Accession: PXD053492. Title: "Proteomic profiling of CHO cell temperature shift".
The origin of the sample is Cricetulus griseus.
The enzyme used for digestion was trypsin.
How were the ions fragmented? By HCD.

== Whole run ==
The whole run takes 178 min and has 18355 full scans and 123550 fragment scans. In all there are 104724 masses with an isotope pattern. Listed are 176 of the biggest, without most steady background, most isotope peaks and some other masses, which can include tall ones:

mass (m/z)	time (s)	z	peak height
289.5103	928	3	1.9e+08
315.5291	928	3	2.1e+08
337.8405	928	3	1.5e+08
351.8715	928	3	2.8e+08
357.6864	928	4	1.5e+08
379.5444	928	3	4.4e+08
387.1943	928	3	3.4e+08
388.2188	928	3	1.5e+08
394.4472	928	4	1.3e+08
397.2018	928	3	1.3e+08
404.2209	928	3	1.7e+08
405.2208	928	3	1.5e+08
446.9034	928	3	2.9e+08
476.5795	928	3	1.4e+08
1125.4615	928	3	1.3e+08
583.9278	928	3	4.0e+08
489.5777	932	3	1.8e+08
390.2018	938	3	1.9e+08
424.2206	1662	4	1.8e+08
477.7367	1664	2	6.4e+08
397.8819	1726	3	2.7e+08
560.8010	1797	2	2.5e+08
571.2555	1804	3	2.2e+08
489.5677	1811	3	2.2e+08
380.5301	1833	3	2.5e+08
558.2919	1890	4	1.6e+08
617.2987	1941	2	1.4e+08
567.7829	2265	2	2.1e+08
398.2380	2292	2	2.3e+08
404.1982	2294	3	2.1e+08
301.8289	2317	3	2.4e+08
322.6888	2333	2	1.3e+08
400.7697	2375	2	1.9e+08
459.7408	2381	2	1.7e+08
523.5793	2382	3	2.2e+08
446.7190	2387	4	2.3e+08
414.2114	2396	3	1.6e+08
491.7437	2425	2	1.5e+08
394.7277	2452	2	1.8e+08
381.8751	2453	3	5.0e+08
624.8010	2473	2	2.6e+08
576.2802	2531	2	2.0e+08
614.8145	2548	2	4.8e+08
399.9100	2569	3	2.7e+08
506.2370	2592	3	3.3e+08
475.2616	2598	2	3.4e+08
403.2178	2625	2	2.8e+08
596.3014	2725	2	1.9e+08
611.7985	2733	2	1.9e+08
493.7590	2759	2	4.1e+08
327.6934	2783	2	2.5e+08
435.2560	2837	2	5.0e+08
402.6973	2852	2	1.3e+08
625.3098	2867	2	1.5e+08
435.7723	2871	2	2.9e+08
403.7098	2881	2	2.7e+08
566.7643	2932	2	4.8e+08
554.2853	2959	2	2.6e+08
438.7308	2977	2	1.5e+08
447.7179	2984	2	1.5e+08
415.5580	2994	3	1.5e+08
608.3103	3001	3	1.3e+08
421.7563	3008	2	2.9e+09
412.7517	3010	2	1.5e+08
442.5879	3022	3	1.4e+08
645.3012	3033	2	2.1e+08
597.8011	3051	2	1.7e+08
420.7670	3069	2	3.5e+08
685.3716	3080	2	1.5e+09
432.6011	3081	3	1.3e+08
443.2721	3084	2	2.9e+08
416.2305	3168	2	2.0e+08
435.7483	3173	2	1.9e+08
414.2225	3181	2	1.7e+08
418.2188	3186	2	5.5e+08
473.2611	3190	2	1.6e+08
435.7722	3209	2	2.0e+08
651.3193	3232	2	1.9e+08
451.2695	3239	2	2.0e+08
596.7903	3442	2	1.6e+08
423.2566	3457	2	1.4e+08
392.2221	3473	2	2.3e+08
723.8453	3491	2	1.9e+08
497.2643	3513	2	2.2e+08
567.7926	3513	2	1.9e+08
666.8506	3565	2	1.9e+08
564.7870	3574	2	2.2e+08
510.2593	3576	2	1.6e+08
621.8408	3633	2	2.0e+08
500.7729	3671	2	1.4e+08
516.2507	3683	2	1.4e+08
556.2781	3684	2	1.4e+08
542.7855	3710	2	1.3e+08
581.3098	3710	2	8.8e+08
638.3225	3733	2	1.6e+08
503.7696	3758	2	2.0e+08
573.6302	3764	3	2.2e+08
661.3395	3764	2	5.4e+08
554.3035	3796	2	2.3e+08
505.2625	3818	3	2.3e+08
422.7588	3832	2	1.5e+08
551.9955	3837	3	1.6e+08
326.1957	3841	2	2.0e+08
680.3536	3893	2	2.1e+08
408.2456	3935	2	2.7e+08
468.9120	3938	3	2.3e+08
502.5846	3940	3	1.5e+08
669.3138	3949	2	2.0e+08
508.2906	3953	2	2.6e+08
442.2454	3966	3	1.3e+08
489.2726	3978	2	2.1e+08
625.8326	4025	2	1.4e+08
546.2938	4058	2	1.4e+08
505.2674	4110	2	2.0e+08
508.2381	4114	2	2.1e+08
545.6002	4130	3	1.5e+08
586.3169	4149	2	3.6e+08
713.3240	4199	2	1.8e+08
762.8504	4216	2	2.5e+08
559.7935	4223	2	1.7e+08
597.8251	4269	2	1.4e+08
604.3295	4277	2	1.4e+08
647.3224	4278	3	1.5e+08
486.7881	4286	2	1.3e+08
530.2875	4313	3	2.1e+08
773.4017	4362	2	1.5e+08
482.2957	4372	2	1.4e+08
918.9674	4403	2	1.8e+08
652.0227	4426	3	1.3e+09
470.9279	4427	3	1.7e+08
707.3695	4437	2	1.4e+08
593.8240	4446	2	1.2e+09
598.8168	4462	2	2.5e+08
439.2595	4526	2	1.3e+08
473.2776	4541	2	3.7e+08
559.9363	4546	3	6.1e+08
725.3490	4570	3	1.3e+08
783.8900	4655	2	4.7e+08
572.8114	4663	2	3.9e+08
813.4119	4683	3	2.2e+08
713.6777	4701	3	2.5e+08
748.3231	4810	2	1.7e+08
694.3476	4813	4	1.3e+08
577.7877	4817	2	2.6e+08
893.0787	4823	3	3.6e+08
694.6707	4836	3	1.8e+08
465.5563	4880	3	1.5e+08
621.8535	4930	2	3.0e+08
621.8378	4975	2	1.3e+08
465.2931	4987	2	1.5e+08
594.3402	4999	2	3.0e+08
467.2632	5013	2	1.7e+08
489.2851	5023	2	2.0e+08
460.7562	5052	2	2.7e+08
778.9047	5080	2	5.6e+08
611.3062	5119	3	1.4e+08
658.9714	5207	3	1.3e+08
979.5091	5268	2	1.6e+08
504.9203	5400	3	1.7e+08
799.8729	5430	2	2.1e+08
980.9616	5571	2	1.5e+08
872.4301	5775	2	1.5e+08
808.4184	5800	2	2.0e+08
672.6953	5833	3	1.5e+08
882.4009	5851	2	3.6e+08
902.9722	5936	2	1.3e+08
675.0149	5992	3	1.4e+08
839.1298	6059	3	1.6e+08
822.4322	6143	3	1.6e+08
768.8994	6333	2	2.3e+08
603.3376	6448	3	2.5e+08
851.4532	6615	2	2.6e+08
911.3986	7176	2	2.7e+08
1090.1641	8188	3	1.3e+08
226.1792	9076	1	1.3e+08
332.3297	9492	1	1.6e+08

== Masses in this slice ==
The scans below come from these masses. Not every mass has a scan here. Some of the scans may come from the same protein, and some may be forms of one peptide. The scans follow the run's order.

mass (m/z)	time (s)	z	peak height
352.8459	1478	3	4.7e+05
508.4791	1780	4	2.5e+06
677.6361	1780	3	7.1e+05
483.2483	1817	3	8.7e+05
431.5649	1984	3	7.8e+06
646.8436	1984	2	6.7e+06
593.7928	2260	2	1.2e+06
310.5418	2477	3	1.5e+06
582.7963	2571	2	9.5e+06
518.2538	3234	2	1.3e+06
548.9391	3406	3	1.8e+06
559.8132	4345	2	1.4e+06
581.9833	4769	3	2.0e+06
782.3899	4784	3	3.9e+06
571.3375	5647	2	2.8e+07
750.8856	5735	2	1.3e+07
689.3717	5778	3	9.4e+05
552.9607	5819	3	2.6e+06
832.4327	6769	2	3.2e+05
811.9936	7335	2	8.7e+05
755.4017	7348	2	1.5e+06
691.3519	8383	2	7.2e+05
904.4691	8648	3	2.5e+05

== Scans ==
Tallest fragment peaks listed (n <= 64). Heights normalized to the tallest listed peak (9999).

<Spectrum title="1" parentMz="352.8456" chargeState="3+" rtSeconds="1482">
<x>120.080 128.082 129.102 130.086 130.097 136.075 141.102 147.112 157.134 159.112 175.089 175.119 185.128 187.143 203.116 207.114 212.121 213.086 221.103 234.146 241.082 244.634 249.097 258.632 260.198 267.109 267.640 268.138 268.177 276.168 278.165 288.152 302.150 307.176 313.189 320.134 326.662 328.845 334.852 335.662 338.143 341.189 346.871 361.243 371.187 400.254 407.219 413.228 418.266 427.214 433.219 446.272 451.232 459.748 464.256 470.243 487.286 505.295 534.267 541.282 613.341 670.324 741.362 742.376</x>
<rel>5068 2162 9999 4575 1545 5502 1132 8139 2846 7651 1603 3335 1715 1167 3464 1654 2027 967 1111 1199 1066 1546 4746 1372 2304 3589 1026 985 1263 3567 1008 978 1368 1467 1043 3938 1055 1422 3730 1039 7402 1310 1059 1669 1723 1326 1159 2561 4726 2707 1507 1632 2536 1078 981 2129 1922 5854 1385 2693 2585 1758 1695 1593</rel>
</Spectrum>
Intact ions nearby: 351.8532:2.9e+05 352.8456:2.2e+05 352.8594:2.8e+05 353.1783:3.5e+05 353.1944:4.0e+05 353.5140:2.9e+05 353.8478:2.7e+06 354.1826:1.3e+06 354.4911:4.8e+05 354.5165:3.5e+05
Candidate: MALAEAHSAR (90%)
Protein: UHRF1-binding protein 1-like isoform X1 (Uhrf1bp1l, A0A9J7F653)
Fragment matches:
| m/z | ion |
|---|---|
| 175.089 | a2 |
| 175.119 | y1 |
| 326.662 | y6-H2O²⁺ |
| 335.662 | y6²⁺ |
| 371.187 | y7²⁺ |
| 470.243 | y4 |
| 541.282 | y5 |
| 670.324 | y6 |
| 741.362 | y7 |
Another precursor seems to contribute: EHALTSGTIK, charge 3, m/z 352.86; its peaks: y1 147.112, y2 260.198, b2 267.109, b3 338.143, y3 361.243, y4 418.266, b4 451.232, y5 505.295

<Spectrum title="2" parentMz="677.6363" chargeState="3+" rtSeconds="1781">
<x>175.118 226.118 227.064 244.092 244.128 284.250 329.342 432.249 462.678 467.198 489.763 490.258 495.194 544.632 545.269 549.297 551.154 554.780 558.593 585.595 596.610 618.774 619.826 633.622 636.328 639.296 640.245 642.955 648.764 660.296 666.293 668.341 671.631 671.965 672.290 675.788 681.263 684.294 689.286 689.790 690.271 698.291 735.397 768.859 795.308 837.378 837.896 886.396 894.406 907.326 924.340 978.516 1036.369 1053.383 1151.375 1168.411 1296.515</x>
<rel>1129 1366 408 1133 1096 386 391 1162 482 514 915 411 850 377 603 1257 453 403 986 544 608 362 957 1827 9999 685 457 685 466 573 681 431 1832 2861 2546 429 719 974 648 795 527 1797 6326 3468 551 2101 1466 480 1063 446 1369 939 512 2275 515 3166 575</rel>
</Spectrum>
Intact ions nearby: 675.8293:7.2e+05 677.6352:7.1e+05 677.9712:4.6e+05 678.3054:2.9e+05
Candidate: DQNHGENEEDKVSSSSLR (99%)
Protein: Bifunctional coenzyme A synthase (Coasy, G3HLX5)
Fragment matches:
| m/z | ion |
|---|---|
| 175.118 | y1 |
| 227.064 | b2-NH3 |
| 244.092 | b2 |
| 244.128 | int DK |
| 432.249 | y8²⁺ |
| 462.678 | b8²⁺ |
| 467.198 | a4 |
| 489.763 | y9²⁺ |
| 495.194 | b4 |
| 549.297 | y5 |
| 558.593 | y15³⁺ |
| 596.610 | y16³⁺ |
| 636.328 | y6 |
| 639.296 | y17³⁺ |
| 640.245 | b11-NH3²⁺ |
| 648.764 | b11²⁺ |
| 671.631 | parent-H2O³⁺ |
| 671.965 | parent-NH3³⁺ |
| 681.263 | b6 |
| 689.286 | b12-H2O²⁺ |
| 689.790 | b12-H2O²⁺ isotope |
| 698.291 | b12²⁺ |
| 735.397 | y7 |
| 768.859 | y14²⁺ |
| 795.308 | b7 |
| 837.378 | y15²⁺ |
| 894.406 | y16²⁺ |
| 907.326 | b8-NH3 |
| 924.340 | b8 |
| 978.516 | y9 |
| 1036.369 | b9-NH3 |
| 1053.383 | b9 |
| 1151.375 | b10-NH3 |
| 1168.411 | b10 |
| 1296.515 | b11 |

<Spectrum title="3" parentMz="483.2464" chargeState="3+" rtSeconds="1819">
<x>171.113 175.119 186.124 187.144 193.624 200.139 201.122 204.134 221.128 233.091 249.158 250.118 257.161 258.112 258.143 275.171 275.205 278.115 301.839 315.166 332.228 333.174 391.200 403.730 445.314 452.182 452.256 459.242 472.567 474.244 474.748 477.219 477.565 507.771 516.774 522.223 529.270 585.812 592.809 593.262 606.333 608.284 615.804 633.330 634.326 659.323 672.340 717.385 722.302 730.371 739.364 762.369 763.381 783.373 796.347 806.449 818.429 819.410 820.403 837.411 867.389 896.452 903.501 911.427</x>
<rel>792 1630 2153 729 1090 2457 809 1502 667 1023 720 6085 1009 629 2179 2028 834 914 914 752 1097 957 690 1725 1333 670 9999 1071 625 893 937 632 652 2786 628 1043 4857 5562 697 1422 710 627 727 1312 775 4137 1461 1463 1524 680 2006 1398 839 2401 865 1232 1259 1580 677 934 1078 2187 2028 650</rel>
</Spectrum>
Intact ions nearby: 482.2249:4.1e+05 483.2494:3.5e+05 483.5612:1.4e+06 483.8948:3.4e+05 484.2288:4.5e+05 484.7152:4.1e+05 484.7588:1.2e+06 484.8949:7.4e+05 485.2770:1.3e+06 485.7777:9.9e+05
Candidate: NYLGNRPVGSDQK (90%)
Protein: UHRF1-binding protein 1-like isoform X1 (Uhrf1bp1l, A0A9J7F653)
Fragment matches:
| m/z | ion |
|---|---|
| 250.118 | a2 |
| 257.161 | y2-H2O |
| 258.143 | y2-NH3 |
| 275.171 | y2 |
| 278.115 | b2 |
| 391.200 | b3 |
| 477.565 | parent-NH3³⁺ |
| 529.270 | y10²⁺ |
| 585.812 | y11²⁺ |
| 633.330 | y6 |
| 730.371 | y7 |

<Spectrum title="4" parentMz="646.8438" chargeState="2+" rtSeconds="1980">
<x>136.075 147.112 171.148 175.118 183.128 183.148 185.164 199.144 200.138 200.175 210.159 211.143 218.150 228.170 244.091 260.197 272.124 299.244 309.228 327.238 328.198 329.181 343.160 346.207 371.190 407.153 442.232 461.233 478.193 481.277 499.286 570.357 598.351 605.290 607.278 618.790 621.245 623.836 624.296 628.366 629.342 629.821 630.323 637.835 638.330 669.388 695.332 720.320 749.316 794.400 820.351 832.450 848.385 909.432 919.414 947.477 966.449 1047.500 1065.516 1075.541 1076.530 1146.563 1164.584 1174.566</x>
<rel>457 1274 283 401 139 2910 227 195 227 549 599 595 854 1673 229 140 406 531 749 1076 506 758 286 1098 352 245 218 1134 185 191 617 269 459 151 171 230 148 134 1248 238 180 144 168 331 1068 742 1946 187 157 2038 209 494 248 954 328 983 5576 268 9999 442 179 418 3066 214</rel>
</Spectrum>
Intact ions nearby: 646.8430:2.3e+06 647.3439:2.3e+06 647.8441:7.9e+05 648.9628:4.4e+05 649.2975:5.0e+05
Candidate: KVVGDVAYDQAK (99%)
Protein: C-1-tetrahydrofolate synthase, cytoplasmic (H671_5g14786, A0A061HZ51)
Fragment matches:
| m/z | ion |
|---|---|
| 136.075 | imm(Y) |
| 147.112 | y1 |
| 171.148 | int VV-CO |
| 199.144 | int VV |
| 200.138 | y2-H2O |
| 200.175 | a2 |
| 210.159 | b2-H2O |
| 211.143 | b2-NH3 |
| 218.150 | y2 |
| 228.170 | b2 |
| 244.091 | int DQ |
| 272.124 | int VGD |
| 299.244 | a3 |
| 309.228 | b3-H2O |
| 327.238 | b3 |
| 328.198 | y3-H2O |
| 329.181 | y3-NH3 |
| 343.160 | int GDVA |
| 346.207 | y3 |
| 371.190 | int VVGD |
| 407.153 | int YDQ |
| 461.233 | y4 |
| 478.193 | int AYDQ |
| 481.277 | b5-H2O |
| 499.286 | b5 |
| 570.357 | a6 |
| 598.351 | b6 |
| 624.296 | y5 |
| 637.835 | parent-H2O²⁺ |
| 638.330 | parent-NH3²⁺ |
| 669.388 | b7 |
| 695.332 | y6 |
| 794.400 | y7 |
| 832.450 | b8 |
| 909.432 | y8 |
| 947.477 | b9 |
| 966.449 | y9 |
| 1047.500 | y10-H2O |
| 1065.516 | y10 |
| 1075.541 | b10 |
| 1164.584 | y11 |

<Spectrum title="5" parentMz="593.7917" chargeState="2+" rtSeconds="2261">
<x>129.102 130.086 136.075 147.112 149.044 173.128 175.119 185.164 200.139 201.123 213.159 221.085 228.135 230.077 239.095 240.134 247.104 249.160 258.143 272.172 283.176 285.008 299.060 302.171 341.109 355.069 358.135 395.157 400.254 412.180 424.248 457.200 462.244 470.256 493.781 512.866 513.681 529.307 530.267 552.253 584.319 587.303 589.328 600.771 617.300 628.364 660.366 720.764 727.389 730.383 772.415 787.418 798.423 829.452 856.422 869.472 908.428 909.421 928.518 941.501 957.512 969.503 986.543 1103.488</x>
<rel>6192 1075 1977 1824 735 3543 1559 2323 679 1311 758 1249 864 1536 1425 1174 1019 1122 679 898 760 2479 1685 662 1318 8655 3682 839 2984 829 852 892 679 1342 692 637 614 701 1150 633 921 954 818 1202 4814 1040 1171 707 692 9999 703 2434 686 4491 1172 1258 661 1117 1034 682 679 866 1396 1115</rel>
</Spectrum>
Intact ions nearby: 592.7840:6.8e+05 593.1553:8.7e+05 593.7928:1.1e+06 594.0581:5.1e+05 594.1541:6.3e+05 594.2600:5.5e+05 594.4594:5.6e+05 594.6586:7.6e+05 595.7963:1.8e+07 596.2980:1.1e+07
Candidate: DNQVLSNSGPR (99%)
Protein: Endoplasmic reticulum transmembrane helix translocase (H671_1g1170, A0A061INW5)
Fragment matches:
| m/z | ion |
|---|---|
| 175.119 | y1 |
| 230.077 | b2 |
| 272.172 | y2 |
| 341.109 | b3-NH3 |
| 358.135 | b3 |
| 457.200 | b4 |
| 470.256 | y9-H2O²⁺ |
| 530.267 | y5 |
| 617.300 | y6 |
| 730.383 | y7 |
| 829.452 | y8 |
| 957.512 | y9 |
Another precursor seems to contribute: TVTLKEDPGKV, charge 2, m/z 593.83; its peaks: b2 201.123, b3 302.171, y4 400.254, y7 772.415, b7 787.418

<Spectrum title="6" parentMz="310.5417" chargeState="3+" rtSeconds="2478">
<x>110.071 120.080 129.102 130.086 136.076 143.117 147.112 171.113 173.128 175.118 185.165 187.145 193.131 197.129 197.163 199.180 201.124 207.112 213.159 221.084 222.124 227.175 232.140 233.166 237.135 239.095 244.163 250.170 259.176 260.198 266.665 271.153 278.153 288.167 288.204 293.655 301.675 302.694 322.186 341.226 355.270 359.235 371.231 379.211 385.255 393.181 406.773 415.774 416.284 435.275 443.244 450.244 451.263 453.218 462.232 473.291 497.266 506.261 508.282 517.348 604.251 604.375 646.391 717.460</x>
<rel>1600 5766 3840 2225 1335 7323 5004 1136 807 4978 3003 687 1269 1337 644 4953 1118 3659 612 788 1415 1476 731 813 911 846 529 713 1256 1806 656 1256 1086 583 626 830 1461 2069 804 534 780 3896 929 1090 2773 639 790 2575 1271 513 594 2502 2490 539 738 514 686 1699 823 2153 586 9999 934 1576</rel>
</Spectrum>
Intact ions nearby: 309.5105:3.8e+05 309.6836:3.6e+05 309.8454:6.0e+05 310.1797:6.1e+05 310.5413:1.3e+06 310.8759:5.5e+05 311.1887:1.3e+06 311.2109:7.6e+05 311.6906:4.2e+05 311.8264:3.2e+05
Candidate: VLLSTLKR (99%)
Protein: C-1-tetrahydrofolate synthase, cytoplasmic (H671_5g14786, A0A061HZ51)
Fragment matches:
| m/z | ion |
|---|---|
| 175.118 | y1 |
| 185.165 | a2 |
| 213.159 | b2 |
| 250.170 | y4-H2O²⁺ |
| 259.176 | y4²⁺ |
| 302.694 | y5²⁺ |
| 359.235 | y6²⁺ |
| 406.773 | y7-H2O²⁺ |
| 415.774 | y7²⁺ |
| 517.348 | y4 |
| 604.375 | y5 |
| 717.460 | y6 |

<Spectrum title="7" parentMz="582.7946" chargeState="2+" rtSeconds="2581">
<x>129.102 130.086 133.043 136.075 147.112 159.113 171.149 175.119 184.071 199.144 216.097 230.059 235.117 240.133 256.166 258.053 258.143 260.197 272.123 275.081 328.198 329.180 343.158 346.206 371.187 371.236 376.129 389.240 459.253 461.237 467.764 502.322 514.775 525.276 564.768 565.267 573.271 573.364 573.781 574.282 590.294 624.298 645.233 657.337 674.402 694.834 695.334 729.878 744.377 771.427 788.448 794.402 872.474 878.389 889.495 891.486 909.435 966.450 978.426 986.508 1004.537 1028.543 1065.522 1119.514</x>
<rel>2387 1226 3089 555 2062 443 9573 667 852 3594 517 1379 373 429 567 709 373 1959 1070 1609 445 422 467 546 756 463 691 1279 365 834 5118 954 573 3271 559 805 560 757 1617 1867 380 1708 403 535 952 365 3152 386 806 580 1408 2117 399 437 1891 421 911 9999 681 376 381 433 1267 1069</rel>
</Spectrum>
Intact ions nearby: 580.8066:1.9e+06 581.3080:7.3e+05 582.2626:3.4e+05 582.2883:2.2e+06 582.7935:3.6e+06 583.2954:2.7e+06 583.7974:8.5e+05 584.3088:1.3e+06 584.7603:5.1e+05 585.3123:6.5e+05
Compared with scan 4, this peptide measures about 128.10 Da lighter. The peaks in common include that scan's y3, y4, y5, y6, y7, y8, y9 and y10. Shifted by that mass: that scan's b3 to 199.144 (b2 here).
Candidate: VVGDVAYDQAK (99%)
Protein: C-1-tetrahydrofolate synthase, cytoplasmic (H671_5g14786, A0A061HZ51)
Fragment matches:
| m/z | ion |
|---|---|
| 129.102 | y1-H2O |
| 130.086 | y1-NH3 |
| 136.075 | imm(Y) |
| 147.112 | y1 |
| 171.149 | a2 |
| 199.144 | b2 |
| 256.166 | b3 |
| 272.123 | int VGD |
| 328.198 | y3-H2O |
| 329.180 | y3-NH3 |
| 343.158 | int GDVA |
| 346.206 | y3 |
| 461.237 | y4 |
| 574.282 | parent-NH3²⁺ |
| 624.298 | y5 |
| 695.334 | y6 |
| 794.402 | y7 |
| 909.435 | y8 |
| 966.450 | y9 |
| 1065.522 | y10 |

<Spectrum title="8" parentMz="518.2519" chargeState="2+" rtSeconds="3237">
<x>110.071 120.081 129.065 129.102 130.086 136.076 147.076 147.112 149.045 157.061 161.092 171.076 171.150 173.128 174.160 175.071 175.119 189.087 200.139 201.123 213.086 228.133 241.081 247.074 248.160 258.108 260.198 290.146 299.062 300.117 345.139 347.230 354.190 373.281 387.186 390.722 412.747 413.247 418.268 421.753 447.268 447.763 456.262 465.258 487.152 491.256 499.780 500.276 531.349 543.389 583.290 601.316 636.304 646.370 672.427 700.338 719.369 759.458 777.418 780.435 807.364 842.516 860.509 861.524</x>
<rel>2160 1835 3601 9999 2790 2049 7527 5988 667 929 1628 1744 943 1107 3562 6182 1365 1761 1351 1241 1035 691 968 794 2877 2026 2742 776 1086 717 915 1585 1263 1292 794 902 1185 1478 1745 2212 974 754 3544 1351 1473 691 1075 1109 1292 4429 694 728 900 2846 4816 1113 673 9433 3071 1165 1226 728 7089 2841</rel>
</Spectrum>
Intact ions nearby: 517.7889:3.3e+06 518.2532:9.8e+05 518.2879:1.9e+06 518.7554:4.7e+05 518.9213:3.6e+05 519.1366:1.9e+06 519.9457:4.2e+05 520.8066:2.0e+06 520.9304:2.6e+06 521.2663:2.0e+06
Candidate: EEMDLAVTK (99%)
Protein: Bifunctional coenzyme A synthase (Coasy, G3HLX5)
Fragment matches:
| m/z | ion |
|---|---|
| 129.102 | y1-H2O |
| 130.086 | y1-NH3 |
| 147.112 | y1 |
| 201.123 | y4-NH3²⁺ |
| 241.081 | b2-H2O |
| 248.160 | y2 |
| 347.230 | y3 |
| 418.268 | y4 |
| 487.152 | b4-H2O |
| 531.349 | y5 |
| 646.370 | y6 |
| 777.418 | y7 |
Another precursor seems to contribute: SSTSEGLLLK, charge 2, m/z 517.79; its peaks: b2 175.071, y2 260.198, y3 373.281, y5 543.389, y6 672.427, y7 759.458, y8 860.509

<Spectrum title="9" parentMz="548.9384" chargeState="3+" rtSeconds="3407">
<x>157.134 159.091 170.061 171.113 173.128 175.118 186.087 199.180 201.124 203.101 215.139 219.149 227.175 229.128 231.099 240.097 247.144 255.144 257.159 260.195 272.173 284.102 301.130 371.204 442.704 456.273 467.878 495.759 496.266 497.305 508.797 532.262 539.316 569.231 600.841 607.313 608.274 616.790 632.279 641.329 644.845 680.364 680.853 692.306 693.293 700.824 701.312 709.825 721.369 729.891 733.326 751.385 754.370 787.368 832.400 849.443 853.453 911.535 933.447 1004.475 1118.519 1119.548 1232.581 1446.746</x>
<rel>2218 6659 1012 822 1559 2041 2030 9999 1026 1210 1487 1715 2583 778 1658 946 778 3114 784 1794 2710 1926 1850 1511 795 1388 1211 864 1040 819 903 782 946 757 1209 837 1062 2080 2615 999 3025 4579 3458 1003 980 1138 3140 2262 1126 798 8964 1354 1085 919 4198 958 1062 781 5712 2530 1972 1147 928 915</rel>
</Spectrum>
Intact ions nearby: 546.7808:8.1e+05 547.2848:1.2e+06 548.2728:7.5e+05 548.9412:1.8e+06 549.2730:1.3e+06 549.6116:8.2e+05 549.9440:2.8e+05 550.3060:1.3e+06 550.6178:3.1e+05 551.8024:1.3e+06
Candidate: LLWNNATVTTC[Carbamidomethyl]HSK (99%)
Protein: C-1-tetrahydrofolate synthase, cytoplasmic (H671_5g14786, A0A061HZ51)
Fragment matches:
| m/z | ion |
|---|---|
| 159.091 | imm(W) |
| 173.128 | int TV-CO |
| 186.087 | int NA |
| 199.180 | a2 |
| 201.124 | int TV |
| 203.101 | int TT |
| 227.175 | b2 |
| 301.130 | int WN |
| 371.204 | y3 |
| 608.274 | y11-NH3²⁺ |
| 616.790 | y11²⁺ |
| 632.279 | y5 |
| 641.329 | b5 |
| 700.824 | y12-H2O²⁺ |
| 701.312 | y12-NH3²⁺ |
| 709.825 | y12²⁺ |
| 733.326 | y6 |
| 832.400 | y7 |
| 933.447 | y8 |
| 1004.475 | y9 |
| 1118.519 | y10 |
| 1232.581 | y11 |

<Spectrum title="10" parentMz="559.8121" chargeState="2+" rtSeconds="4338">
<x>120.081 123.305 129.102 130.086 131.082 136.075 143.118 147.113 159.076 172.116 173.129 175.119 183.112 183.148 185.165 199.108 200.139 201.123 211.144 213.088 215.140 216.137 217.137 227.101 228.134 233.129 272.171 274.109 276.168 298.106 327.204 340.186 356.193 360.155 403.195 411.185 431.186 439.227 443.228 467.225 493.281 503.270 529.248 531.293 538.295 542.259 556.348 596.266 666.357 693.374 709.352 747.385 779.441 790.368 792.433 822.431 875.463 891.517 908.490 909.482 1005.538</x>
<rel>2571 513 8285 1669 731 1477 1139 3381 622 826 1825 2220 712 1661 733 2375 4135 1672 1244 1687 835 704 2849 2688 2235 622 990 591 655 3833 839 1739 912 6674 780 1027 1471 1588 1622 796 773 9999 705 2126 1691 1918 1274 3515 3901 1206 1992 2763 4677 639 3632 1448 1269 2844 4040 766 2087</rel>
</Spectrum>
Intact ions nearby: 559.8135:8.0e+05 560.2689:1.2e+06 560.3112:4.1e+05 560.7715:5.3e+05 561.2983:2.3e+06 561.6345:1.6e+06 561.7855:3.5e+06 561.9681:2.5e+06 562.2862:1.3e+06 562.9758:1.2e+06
Candidate: LPELQVYTR (99%)
Protein: Surfeit locus protein 2 isoform X1 (Surf2, A0A9J7G8C7)
Fragment matches:
| m/z | ion |
|---|---|
| 136.075 | imm(Y) |
| 175.119 | y1 |
| 183.148 | a2 |
| 211.144 | b2 |
| 276.168 | y2 |
| 340.186 | b3 |
| 439.227 | y3 |
| 503.270 | y8²⁺ |
| 538.295 | y4 |
| 666.357 | y5 |
| 779.441 | y6 |
| 908.490 | y7 |
| 1005.538 | y8 |

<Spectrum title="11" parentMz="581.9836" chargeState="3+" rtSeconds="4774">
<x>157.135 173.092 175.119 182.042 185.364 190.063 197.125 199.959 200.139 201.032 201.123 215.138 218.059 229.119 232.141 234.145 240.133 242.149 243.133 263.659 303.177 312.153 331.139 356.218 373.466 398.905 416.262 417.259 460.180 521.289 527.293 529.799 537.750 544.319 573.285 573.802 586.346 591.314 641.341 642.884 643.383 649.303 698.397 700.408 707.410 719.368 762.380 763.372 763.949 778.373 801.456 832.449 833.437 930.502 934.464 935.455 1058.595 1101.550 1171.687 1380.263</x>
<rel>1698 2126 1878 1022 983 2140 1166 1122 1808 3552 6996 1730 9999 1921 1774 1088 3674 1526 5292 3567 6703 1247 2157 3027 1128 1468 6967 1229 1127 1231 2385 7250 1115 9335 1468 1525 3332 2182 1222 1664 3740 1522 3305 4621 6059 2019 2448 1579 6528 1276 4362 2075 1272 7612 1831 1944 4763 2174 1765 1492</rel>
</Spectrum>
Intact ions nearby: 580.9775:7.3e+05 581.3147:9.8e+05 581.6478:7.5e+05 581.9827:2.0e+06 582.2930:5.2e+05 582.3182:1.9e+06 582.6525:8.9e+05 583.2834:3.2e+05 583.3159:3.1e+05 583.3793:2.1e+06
Candidate: GC[Carbamidomethyl]LELIKETGVQIAGR (99%)
Protein: C-1-tetrahydrofolate synthase, cytoplasmic (H671_5g14786, A0A061HZ51)
Fragment matches:
| m/z | ion |
|---|---|
| 175.119 | y1 |
| 190.063 | a2 |
| 215.138 | int LE-CO |
| 218.059 | b2 |
| 232.141 | y2 |
| 242.149 | int QI |
| 243.133 | int LE |
| 303.177 | y3 |
| 331.139 | b3 |
| 356.218 | int LEL |
| 416.262 | y4 |
| 460.180 | b4 |
| 521.289 | y10-NH3²⁺ |
| 527.293 | y5-NH3 |
| 529.799 | y10²⁺ |
| 544.319 | y5 |
| 586.346 | y11²⁺ |
| 642.884 | y12²⁺ |
| 643.383 | y6 |
| 698.397 | y13-H2O²⁺ |
| 700.408 | y7 |
| 707.410 | y13²⁺ |
| 763.949 | y14²⁺ |
| 801.456 | y8 |
| 930.502 | y9 |
| 1058.595 | y10 |
| 1101.550 | b10 |
| 1171.687 | y11 |

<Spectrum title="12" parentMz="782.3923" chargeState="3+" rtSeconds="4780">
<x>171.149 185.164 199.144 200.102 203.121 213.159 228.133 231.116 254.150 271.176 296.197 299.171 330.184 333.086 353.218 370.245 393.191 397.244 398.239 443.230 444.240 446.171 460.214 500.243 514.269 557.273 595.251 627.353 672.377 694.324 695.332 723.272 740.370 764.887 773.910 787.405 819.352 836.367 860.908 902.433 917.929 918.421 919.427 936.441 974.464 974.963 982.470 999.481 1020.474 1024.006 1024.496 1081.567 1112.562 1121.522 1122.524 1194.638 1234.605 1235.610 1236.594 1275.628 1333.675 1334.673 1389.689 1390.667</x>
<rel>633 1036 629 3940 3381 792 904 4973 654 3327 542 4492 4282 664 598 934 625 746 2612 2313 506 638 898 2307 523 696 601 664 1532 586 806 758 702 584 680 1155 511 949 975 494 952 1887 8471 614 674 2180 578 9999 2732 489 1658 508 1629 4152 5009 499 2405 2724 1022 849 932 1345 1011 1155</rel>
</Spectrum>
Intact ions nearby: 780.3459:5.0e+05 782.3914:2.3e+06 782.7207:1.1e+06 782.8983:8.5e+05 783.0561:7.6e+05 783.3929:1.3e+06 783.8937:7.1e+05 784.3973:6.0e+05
Candidate: AGAVVIDC[Carbamidomethyl]GINYIPDDTKPNGR (90%)
Protein: C-1-tetrahydrofolate synthase, cytoplasmic (H671_5g14786, A0A061HZ51)
Fragment matches:
| m/z | ion |
|---|---|
| 200.102 | b3 |
| 228.133 | int GAV |
| 271.176 | a4 |
| 299.171 | b4 |
| 333.086 | int DC[Carbamidomethyl]G |
| 370.245 | a5 |
| 398.239 | b5 |
| 443.230 | y4 |
| 446.171 | int IDC[Carbamidomethyl]G |
| 500.243 | y9²⁺ |
| 672.377 | y6 |
| 695.332 | y12²⁺ |
| 787.405 | y7 |
| 902.433 | y8 |
| 917.929 | y16²⁺ |
| 974.464 | y17²⁺ |
| 982.470 | y9-NH3 |
| 999.481 | y9 |
| 1024.006 | y18²⁺ |
| 1112.562 | y10 |
| 1275.628 | y11 |
| 1389.689 | y12 |

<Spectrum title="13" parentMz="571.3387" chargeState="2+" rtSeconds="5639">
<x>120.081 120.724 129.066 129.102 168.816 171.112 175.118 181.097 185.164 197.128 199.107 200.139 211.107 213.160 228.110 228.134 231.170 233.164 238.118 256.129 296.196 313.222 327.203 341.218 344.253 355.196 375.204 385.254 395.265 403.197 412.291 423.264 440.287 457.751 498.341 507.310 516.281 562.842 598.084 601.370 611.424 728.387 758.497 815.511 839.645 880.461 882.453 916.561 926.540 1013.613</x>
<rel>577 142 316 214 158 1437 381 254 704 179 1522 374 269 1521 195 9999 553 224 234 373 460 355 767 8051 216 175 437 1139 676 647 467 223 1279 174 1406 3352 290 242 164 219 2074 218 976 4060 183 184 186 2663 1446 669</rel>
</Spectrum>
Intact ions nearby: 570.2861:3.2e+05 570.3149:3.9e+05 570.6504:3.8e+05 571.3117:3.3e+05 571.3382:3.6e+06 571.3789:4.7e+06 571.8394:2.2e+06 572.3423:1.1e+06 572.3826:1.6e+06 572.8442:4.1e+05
Candidate: GAPTGFILPIR (99%)
Protein: C-1-tetrahydrofolate synthase, cytoplasmic (H671_5g14786, A0A061HZ51)
Fragment matches:
| m/z | ion |
|---|---|
| 120.081 | imm(F) |
| 129.066 | b2 |
| 175.118 | y1 |
| 238.118 | int PTG-H2O |
| 256.129 | int PTG |
| 385.254 | y3 |
| 403.197 | int PTGF |
| 498.341 | y4 |
| 507.310 | y9²⁺ |
| 516.281 | int PTGFI |
| 611.424 | y5 |
| 758.497 | y6 |
| 815.511 | y7 |
| 916.561 | y8 |
| 1013.613 | y9 |

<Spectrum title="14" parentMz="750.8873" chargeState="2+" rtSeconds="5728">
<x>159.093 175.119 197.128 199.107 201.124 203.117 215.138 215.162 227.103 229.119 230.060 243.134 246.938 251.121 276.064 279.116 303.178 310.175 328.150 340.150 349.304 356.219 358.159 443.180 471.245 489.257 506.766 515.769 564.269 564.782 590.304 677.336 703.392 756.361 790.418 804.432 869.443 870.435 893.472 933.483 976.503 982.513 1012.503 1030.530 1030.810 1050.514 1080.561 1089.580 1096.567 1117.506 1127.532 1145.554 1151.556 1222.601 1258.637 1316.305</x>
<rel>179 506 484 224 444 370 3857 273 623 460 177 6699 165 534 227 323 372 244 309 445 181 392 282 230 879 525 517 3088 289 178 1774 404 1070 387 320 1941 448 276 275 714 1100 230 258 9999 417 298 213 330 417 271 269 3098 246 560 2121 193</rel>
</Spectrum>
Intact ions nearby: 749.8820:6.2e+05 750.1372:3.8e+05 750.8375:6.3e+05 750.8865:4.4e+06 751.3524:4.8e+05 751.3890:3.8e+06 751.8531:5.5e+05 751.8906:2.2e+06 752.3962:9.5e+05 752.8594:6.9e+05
Candidate: LEIDPETITWQR (99%)
Protein: C-1-tetrahydrofolate synthase, cytoplasmic (H671_5g14786, A0A061HZ51)
Fragment matches:
| m/z | ion |
|---|---|
| 159.093 | imm(W) |
| 175.119 | y1 |
| 199.107 | int PE-CO |
| 201.124 | int ID-CO |
| 215.138 | a2 |
| 227.103 | int PE |
| 229.119 | int ID |
| 243.134 | b2 |
| 303.178 | y2 |
| 328.150 | int PET |
| 340.150 | int EID-H2O |
| 356.219 | b3 |
| 358.159 | int EID |
| 443.180 | int DPET |
| 471.245 | b4 |
| 489.257 | y3 |
| 506.766 | y8-H2O²⁺ |
| 515.769 | y8²⁺ |
| 564.269 | y9-H2O²⁺ |
| 590.304 | y4 |
| 703.392 | y5 |
| 804.432 | y6 |
| 893.472 | b8-H2O |
| 933.483 | y7 |
| 1030.530 | y8 |
| 1145.554 | y9 |
| 1258.637 | y10 |
Another precursor seems to contribute: VNQAIWLLC[Carbamidomethyl]TGAR, charge 2, m/z 751.40; its peaks: y6 677.336, y7 790.418, y8 976.503, y9 1089.580

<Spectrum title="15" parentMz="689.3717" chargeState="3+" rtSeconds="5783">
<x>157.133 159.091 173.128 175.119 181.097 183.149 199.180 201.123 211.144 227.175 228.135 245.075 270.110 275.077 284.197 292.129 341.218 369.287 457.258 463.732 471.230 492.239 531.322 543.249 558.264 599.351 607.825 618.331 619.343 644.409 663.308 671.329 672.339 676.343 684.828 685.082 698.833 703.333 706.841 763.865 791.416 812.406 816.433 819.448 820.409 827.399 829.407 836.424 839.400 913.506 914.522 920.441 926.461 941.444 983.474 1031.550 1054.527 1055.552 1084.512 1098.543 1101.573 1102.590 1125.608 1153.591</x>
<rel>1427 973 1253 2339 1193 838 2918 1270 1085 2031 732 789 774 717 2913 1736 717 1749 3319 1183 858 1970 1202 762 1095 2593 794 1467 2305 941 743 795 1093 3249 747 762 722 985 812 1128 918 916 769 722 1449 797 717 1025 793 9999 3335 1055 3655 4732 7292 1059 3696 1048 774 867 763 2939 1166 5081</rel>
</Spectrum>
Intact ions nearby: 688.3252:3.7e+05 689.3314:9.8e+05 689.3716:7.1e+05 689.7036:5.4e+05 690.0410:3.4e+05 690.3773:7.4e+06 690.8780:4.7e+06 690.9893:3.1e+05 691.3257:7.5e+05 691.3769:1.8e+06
Candidate: WRPVASDEIVPGDIVSIGR (90%)
Protein: Endoplasmic reticulum transmembrane helix translocase (H671_1g1170, A0A061INW5)
Fragment matches:
| m/z | ion |
|---|---|
| 159.091 | imm(W) |
| 175.119 | y1 |
| 270.110 | int PGD |
| 457.258 | y9²⁺ |
| 471.230 | b8²⁺ |
| 531.322 | y5 |
| 619.343 | y12-NH3²⁺ |
| 644.409 | y6 |
| 703.333 | b13-NH3²⁺ |
| 812.406 | b7 |
| 913.506 | y9 |
| 941.444 | b8 |
| 1054.527 | b9 |
| 1125.608 | a10 |
| 1153.591 | b10 |

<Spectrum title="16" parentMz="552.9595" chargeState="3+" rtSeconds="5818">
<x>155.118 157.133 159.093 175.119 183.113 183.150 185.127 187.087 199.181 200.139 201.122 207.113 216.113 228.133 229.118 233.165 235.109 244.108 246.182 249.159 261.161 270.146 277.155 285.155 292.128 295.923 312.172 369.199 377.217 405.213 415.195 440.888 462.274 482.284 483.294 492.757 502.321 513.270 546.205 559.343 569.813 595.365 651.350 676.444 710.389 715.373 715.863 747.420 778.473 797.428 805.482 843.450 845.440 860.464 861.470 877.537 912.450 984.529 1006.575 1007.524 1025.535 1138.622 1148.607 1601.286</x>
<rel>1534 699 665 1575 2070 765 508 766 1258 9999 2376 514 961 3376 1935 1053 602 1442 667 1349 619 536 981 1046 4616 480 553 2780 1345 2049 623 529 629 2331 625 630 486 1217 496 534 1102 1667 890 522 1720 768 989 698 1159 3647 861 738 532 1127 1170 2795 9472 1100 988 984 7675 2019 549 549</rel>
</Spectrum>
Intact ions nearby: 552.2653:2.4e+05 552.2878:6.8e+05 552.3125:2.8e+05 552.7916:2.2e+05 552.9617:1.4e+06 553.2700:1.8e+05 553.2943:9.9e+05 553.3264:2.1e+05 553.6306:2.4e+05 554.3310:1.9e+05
Candidate: NLGAYIIDSDLLGHR (99%)
Protein: Bifunctional coenzyme A synthase (Coasy, G3HLX5)
Fragment matches:
| m/z | ion |
|---|---|
| 175.119 | y1 |
| 200.139 | a2 |
| 201.122 | int ID-CO |
| 207.113 | int AY-CO |
| 228.133 | b2 |
| 229.118 | int ID |
| 235.109 | int AY |
| 249.159 | int YI-CO |
| 277.155 | int YI |
| 285.155 | b3 |
| 292.128 | int GAY |
| 312.172 | y2 |
| 369.199 | y3 |
| 405.213 | int LGAY |
| 482.284 | y4 |
| 513.270 | y9²⁺ |
| 569.813 | y10²⁺ |
| 595.365 | y5 |
| 651.350 | y11²⁺ |
| 710.389 | y6 |
| 715.373 | y13²⁺ |
| 797.428 | y7 |
| 912.450 | y8 |
| 1007.524 | y9-H2O |
| 1025.535 | y9 |
| 1138.622 | y10 |

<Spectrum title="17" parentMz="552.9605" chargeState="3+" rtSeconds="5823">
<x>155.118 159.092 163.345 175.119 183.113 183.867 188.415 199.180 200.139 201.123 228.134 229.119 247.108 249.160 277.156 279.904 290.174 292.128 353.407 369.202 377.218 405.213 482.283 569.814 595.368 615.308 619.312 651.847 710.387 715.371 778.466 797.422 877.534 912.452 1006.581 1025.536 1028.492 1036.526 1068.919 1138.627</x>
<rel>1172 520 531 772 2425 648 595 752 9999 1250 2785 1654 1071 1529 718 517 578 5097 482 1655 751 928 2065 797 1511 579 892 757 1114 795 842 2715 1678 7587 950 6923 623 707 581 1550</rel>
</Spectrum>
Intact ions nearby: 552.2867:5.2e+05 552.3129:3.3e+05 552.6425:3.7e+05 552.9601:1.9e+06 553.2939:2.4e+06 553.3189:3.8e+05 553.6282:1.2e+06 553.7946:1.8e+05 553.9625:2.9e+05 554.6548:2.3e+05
Same precursor as scan 16 and at about the same time. The peaks in common include scan 16's y5, y6, y7, y8, y9, y10, y10²⁺ and y13²⁺.
Candidate: NLGAYIIDSDLLGHR (99%)
Protein: Bifunctional coenzyme A synthase (Coasy, G3HLX5)
Fragment matches:
| m/z | ion |
|---|---|
| 175.119 | y1 |
| 200.139 | a2 |
| 201.123 | int ID-CO |
| 228.134 | b2 |
| 229.119 | int ID |
| 249.160 | int YI-CO |
| 277.156 | int YI |
| 292.128 | int GAY |
| 369.202 | y3 |
| 405.213 | int LGAY |
| 482.283 | y4 |
| 569.814 | y10²⁺ |
| 595.368 | y5 |
| 615.308 | b6-NH3 |
| 710.387 | y6 |
| 715.371 | y13²⁺ |
| 797.422 | y7 |
| 912.452 | y8 |
| 1025.536 | y9 |
| 1138.627 | y10 |

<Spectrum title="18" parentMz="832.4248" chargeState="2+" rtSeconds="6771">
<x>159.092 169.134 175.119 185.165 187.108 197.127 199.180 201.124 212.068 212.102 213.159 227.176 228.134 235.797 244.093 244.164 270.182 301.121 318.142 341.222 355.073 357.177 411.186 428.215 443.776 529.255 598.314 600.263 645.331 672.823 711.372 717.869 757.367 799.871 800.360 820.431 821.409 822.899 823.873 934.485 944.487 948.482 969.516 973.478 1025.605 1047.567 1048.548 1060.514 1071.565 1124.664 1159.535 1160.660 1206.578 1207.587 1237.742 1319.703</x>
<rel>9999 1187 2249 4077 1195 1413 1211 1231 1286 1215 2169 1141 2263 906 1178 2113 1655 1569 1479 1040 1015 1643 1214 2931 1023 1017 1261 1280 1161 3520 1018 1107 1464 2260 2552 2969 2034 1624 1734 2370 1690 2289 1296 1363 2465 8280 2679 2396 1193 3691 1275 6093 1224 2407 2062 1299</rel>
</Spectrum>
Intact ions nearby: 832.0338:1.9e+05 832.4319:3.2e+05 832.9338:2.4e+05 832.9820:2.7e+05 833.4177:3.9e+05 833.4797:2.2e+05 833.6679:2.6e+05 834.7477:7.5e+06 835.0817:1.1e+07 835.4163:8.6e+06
Candidate: IVGAPMHDLLLWNNA (90%)
Protein: C-1-tetrahydrofolate synthase, cytoplasmic (H671_5g14786, A0A061HZ51)
Fragment matches:
| m/z | ion |
|---|---|
| 159.092 | imm(W) |
| 185.165 | a2 |
| 213.159 | b2 |
| 228.134 | int VGA |
| 270.182 | b3 |
| 318.142 | y3 |
| 341.222 | b4 |
| 821.409 | b8 |
| 934.485 | b9 |
| 1047.567 | b10 |
| 1160.660 | b11 |

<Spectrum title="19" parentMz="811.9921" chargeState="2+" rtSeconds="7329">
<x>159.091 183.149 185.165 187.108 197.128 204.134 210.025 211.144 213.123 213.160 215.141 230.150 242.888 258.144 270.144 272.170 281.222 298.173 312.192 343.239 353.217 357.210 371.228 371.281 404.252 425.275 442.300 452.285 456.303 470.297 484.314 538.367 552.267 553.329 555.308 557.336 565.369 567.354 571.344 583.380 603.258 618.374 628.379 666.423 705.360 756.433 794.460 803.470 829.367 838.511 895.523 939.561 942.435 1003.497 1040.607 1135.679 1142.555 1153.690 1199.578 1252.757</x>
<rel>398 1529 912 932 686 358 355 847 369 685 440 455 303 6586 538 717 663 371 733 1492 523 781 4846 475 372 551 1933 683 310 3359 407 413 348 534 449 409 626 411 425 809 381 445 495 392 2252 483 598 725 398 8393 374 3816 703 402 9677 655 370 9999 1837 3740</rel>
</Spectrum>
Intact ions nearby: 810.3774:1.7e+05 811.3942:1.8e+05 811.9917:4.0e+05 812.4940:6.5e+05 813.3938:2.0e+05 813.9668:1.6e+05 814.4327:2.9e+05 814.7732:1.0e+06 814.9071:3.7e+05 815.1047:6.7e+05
Candidate: SGLLVLTTPLATLAPR (99%)
Protein: Bifunctional coenzyme A synthase (Coasy, G3HLX5)
Fragment matches:
| m/z | ion |
|---|---|
| 183.149 | int PL-CO |
| 185.165 | int LV-CO |
| 197.128 | int LT-H2O |
| 211.144 | int PL |
| 213.160 | int LV |
| 215.141 | int LT |
| 230.150 | a3 |
| 258.144 | b3 |
| 272.170 | y2 |
| 312.192 | int TPL |
| 353.217 | b4-H2O |
| 357.210 | int ATLA |
| 371.228 | b4 |
| 442.300 | a5 |
| 452.285 | b5-H2O |
| 470.297 | b5 |
| 557.336 | y5 |
| 565.369 | b6-H2O |
| 583.380 | b6 |
| 618.374 | y12-NH3²⁺ |
| 628.379 | y6 |
| 666.423 | b7-H2O |
| 838.511 | y8 |
| 939.561 | y9 |
| 1040.607 | y10 |
| 1135.679 | y11-H2O |
| 1153.690 | y11 |
| 1252.757 | y12 |

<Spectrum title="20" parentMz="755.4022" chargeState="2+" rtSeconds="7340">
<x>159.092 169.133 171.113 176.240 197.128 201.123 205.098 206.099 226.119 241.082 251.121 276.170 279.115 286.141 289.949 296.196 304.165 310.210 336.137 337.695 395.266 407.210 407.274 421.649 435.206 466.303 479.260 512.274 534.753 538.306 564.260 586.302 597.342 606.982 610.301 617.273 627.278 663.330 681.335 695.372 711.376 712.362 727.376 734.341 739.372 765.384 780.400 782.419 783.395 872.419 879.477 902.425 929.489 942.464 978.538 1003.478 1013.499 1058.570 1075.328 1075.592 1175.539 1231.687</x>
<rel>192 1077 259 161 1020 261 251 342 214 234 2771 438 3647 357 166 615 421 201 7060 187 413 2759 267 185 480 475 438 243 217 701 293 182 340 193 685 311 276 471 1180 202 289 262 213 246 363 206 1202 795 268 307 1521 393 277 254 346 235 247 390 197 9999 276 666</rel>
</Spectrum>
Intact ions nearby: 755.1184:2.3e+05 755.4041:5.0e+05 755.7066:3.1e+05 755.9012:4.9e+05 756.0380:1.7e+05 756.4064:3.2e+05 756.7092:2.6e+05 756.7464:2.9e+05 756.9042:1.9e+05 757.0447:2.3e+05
Candidate: MFGVPVVVAMNAFK (99%)
Protein: C-1-tetrahydrofolate synthase, cytoplasmic (H671_5g14786, A0A061HZ51)
Fragment matches:
| m/z | ion |
|---|---|
| 169.133 | int VP-CO |
| 171.113 | int VA |
| 197.128 | int VP |
| 205.098 | int FG |
| 251.121 | a2 |
| 276.170 | y2-H2O |
| 279.115 | b2 |
| 296.196 | int VPV |
| 304.165 | int FGV |
| 336.137 | b3 |
| 395.266 | int VPVV |
| 407.210 | a4 |
| 435.206 | b4 |
| 466.303 | int PVVVA |
| 479.260 | y4 |
| 538.306 | y10²⁺ |
| 597.342 | int PVVVAM |
| 610.301 | y5 |
| 681.335 | y6 |
| 780.400 | y7 |
| 879.477 | y8 |
| 978.538 | y9 |
| 1058.570 | y10-NH3 |
| 1075.592 | y10 |
| 1231.687 | y12 |

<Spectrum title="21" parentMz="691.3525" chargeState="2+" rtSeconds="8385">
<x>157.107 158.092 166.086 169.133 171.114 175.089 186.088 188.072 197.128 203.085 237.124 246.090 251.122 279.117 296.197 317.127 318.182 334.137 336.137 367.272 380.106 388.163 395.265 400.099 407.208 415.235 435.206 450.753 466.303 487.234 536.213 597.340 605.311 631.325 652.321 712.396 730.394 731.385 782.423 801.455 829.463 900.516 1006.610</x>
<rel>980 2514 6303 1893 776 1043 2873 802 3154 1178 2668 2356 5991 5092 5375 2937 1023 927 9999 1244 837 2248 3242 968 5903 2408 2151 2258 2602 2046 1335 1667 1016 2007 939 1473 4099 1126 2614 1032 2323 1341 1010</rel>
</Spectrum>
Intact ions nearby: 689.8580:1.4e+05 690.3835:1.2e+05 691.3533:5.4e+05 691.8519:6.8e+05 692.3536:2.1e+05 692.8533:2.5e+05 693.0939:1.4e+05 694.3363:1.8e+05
Compared with scan 20, this peptide measures about 128.10 Da lighter. The peaks in common include that scan's b2, b3 and b4.
Candidate: MFGVPVVVAMNAF (99%)
Protein: C-1-tetrahydrofolate synthase, cytoplasmic (H671_5g14786, A0A061HZ51)
Fragment matches:
| m/z | ion |
|---|---|
| 158.092 | int NA-CO |
| 166.086 | y1 |
| 169.133 | int VP-CO |
| 171.114 | int VA |
| 175.089 | int AM-CO |
| 186.088 | int NA |
| 197.128 | int VP |
| 203.085 | int AM |
| 237.124 | y2 |
| 246.090 | int MN |
| 251.122 | a2 |
| 279.117 | b2 |
| 296.197 | int VPV |
| 317.127 | int AMN |
| 334.137 | y3-NH3 |
| 336.137 | b3 |
| 388.163 | int AMNA |
| 395.265 | int VPVV |
| 407.208 | a4 |
| 435.206 | b4 |
| 466.303 | int PVVVA |
| 536.213 | y5-NH3 |
| 597.340 | int PVVVAM |
| 631.325 | b6 |
| 652.321 | y6 |
| 730.394 | b7 |
| 829.463 | b8 |

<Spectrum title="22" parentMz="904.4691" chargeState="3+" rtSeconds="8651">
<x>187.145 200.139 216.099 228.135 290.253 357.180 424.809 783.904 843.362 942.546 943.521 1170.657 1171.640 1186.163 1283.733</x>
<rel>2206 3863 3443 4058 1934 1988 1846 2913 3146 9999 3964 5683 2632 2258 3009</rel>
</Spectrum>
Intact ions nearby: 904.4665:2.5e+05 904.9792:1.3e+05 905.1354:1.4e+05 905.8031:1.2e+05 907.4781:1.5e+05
Candidate: NLELDEEVLQNMLDLPTWLAINK (90%)
Protein: UHRF1-binding protein 1-like isoform X1 (Uhrf1bp1l, A0A9J7F653)
Fragment matches:
| m/z | ion |
|---|---|
| 200.139 | a2 |
| 228.135 | b2 |
| 357.180 | b3 |
| 843.362 | b7 |
| 942.546 | y8 |
| 1170.657 | y10 |
| 1283.733 | y11 |

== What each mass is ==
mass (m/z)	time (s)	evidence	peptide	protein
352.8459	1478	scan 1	MALAEAHSAR	Uhrf1bp1l
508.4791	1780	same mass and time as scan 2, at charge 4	DQNHGENEEDKVSSSSLR	Coasy
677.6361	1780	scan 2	DQNHGENEEDKVSSSSLR	Coasy
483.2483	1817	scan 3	NYLGNRPVGSDQK	Uhrf1bp1l
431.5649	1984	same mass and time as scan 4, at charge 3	KVVGDVAYDQAK	C-1-tetrahydrofolate synthase, cytoplasmic (A0A061HZ51)
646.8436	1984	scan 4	KVVGDVAYDQAK	C-1-tetrahydrofolate synthase, cytoplasmic (A0A061HZ51)
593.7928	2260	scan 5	DNQVLSNSGPR	Endoplasmic reticulum transmembrane helix translocase (A0A061INW5)
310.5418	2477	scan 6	VLLSTLKR	C-1-tetrahydrofolate synthase, cytoplasmic (A0A061HZ51)
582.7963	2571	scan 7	VVGDVAYDQAK	C-1-tetrahydrofolate synthase, cytoplasmic (A0A061HZ51)
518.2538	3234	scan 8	EEMDLAVTK	Coasy
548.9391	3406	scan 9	LLWNNATVTTC[Carbamidomethyl]HSK	C-1-tetrahydrofolate synthase, cytoplasmic (A0A061HZ51)
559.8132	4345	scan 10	LPELQVYTR	Surf2
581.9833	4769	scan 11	GC[Carbamidomethyl]LELIKETGVQIAGR	C-1-tetrahydrofolate synthase, cytoplasmic (A0A061HZ51)
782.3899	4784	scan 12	AGAVVIDC[Carbamidomethyl]GINYIPDDTKPNGR	C-1-tetrahydrofolate synthase, cytoplasmic (A0A061HZ51)
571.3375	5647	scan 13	GAPTGFILPIR	C-1-tetrahydrofolate synthase, cytoplasmic (A0A061HZ51)
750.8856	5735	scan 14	LEIDPETITWQR	C-1-tetrahydrofolate synthase, cytoplasmic (A0A061HZ51)
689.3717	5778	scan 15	WRPVASDEIVPGDIVSIGR	Endoplasmic reticulum transmembrane helix translocase (A0A061INW5)
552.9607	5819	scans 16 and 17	NLGAYIIDSDLLGHR	Coasy
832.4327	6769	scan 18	IVGAPMHDLLLWNNA	C-1-tetrahydrofolate synthase, cytoplasmic (A0A061HZ51)
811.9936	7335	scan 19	SGLLVLTTPLATLAPR	Coasy
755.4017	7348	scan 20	MFGVPVVVAMNAFK	C-1-tetrahydrofolate synthase, cytoplasmic (A0A061HZ51)
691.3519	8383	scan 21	MFGVPVVVAMNAF	C-1-tetrahydrofolate synthase, cytoplasmic (A0A061HZ51)
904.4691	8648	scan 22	NLELDEEVLQNMLDLPTWLAINK	Uhrf1bp1l

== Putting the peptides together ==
- Scans 1, 3 and 22: 3 peptides of UHRF1-binding protein 1-like isoform X1 (Uhrf1bp1l, A0A9J7F653). These scans cover residues 38-60, 1220-1232 and 1432-1441 of its 1455 residues.
- Scans 2, 8, 16, 17 and 19: 4 peptides of Bifunctional coenzyme A synthase (Coasy, G3HLX5). These scans cover residues 6-21, 319-336, 379-393 and 453-461 of its 563 residues.
- Scans 4, 6, 7, 9, 11, 12, 13, 14, 18, 20 and 21: 11 peptides of C-1-tetrahydrofolate synthase, cytoplasmic (H671_5g14786, A0A061HZ51). These scans cover residues 151-166, 176-198, 229-262, 355-362, 533-544, 759-772 and 891-901 of its 947 residues.
- Scans 5 and 15: 2 peptides of Endoplasmic reticulum transmembrane helix translocase (H671_1g1170, A0A061INW5). These scans cover residues 306-324 and 895-905 of its 2145 residues.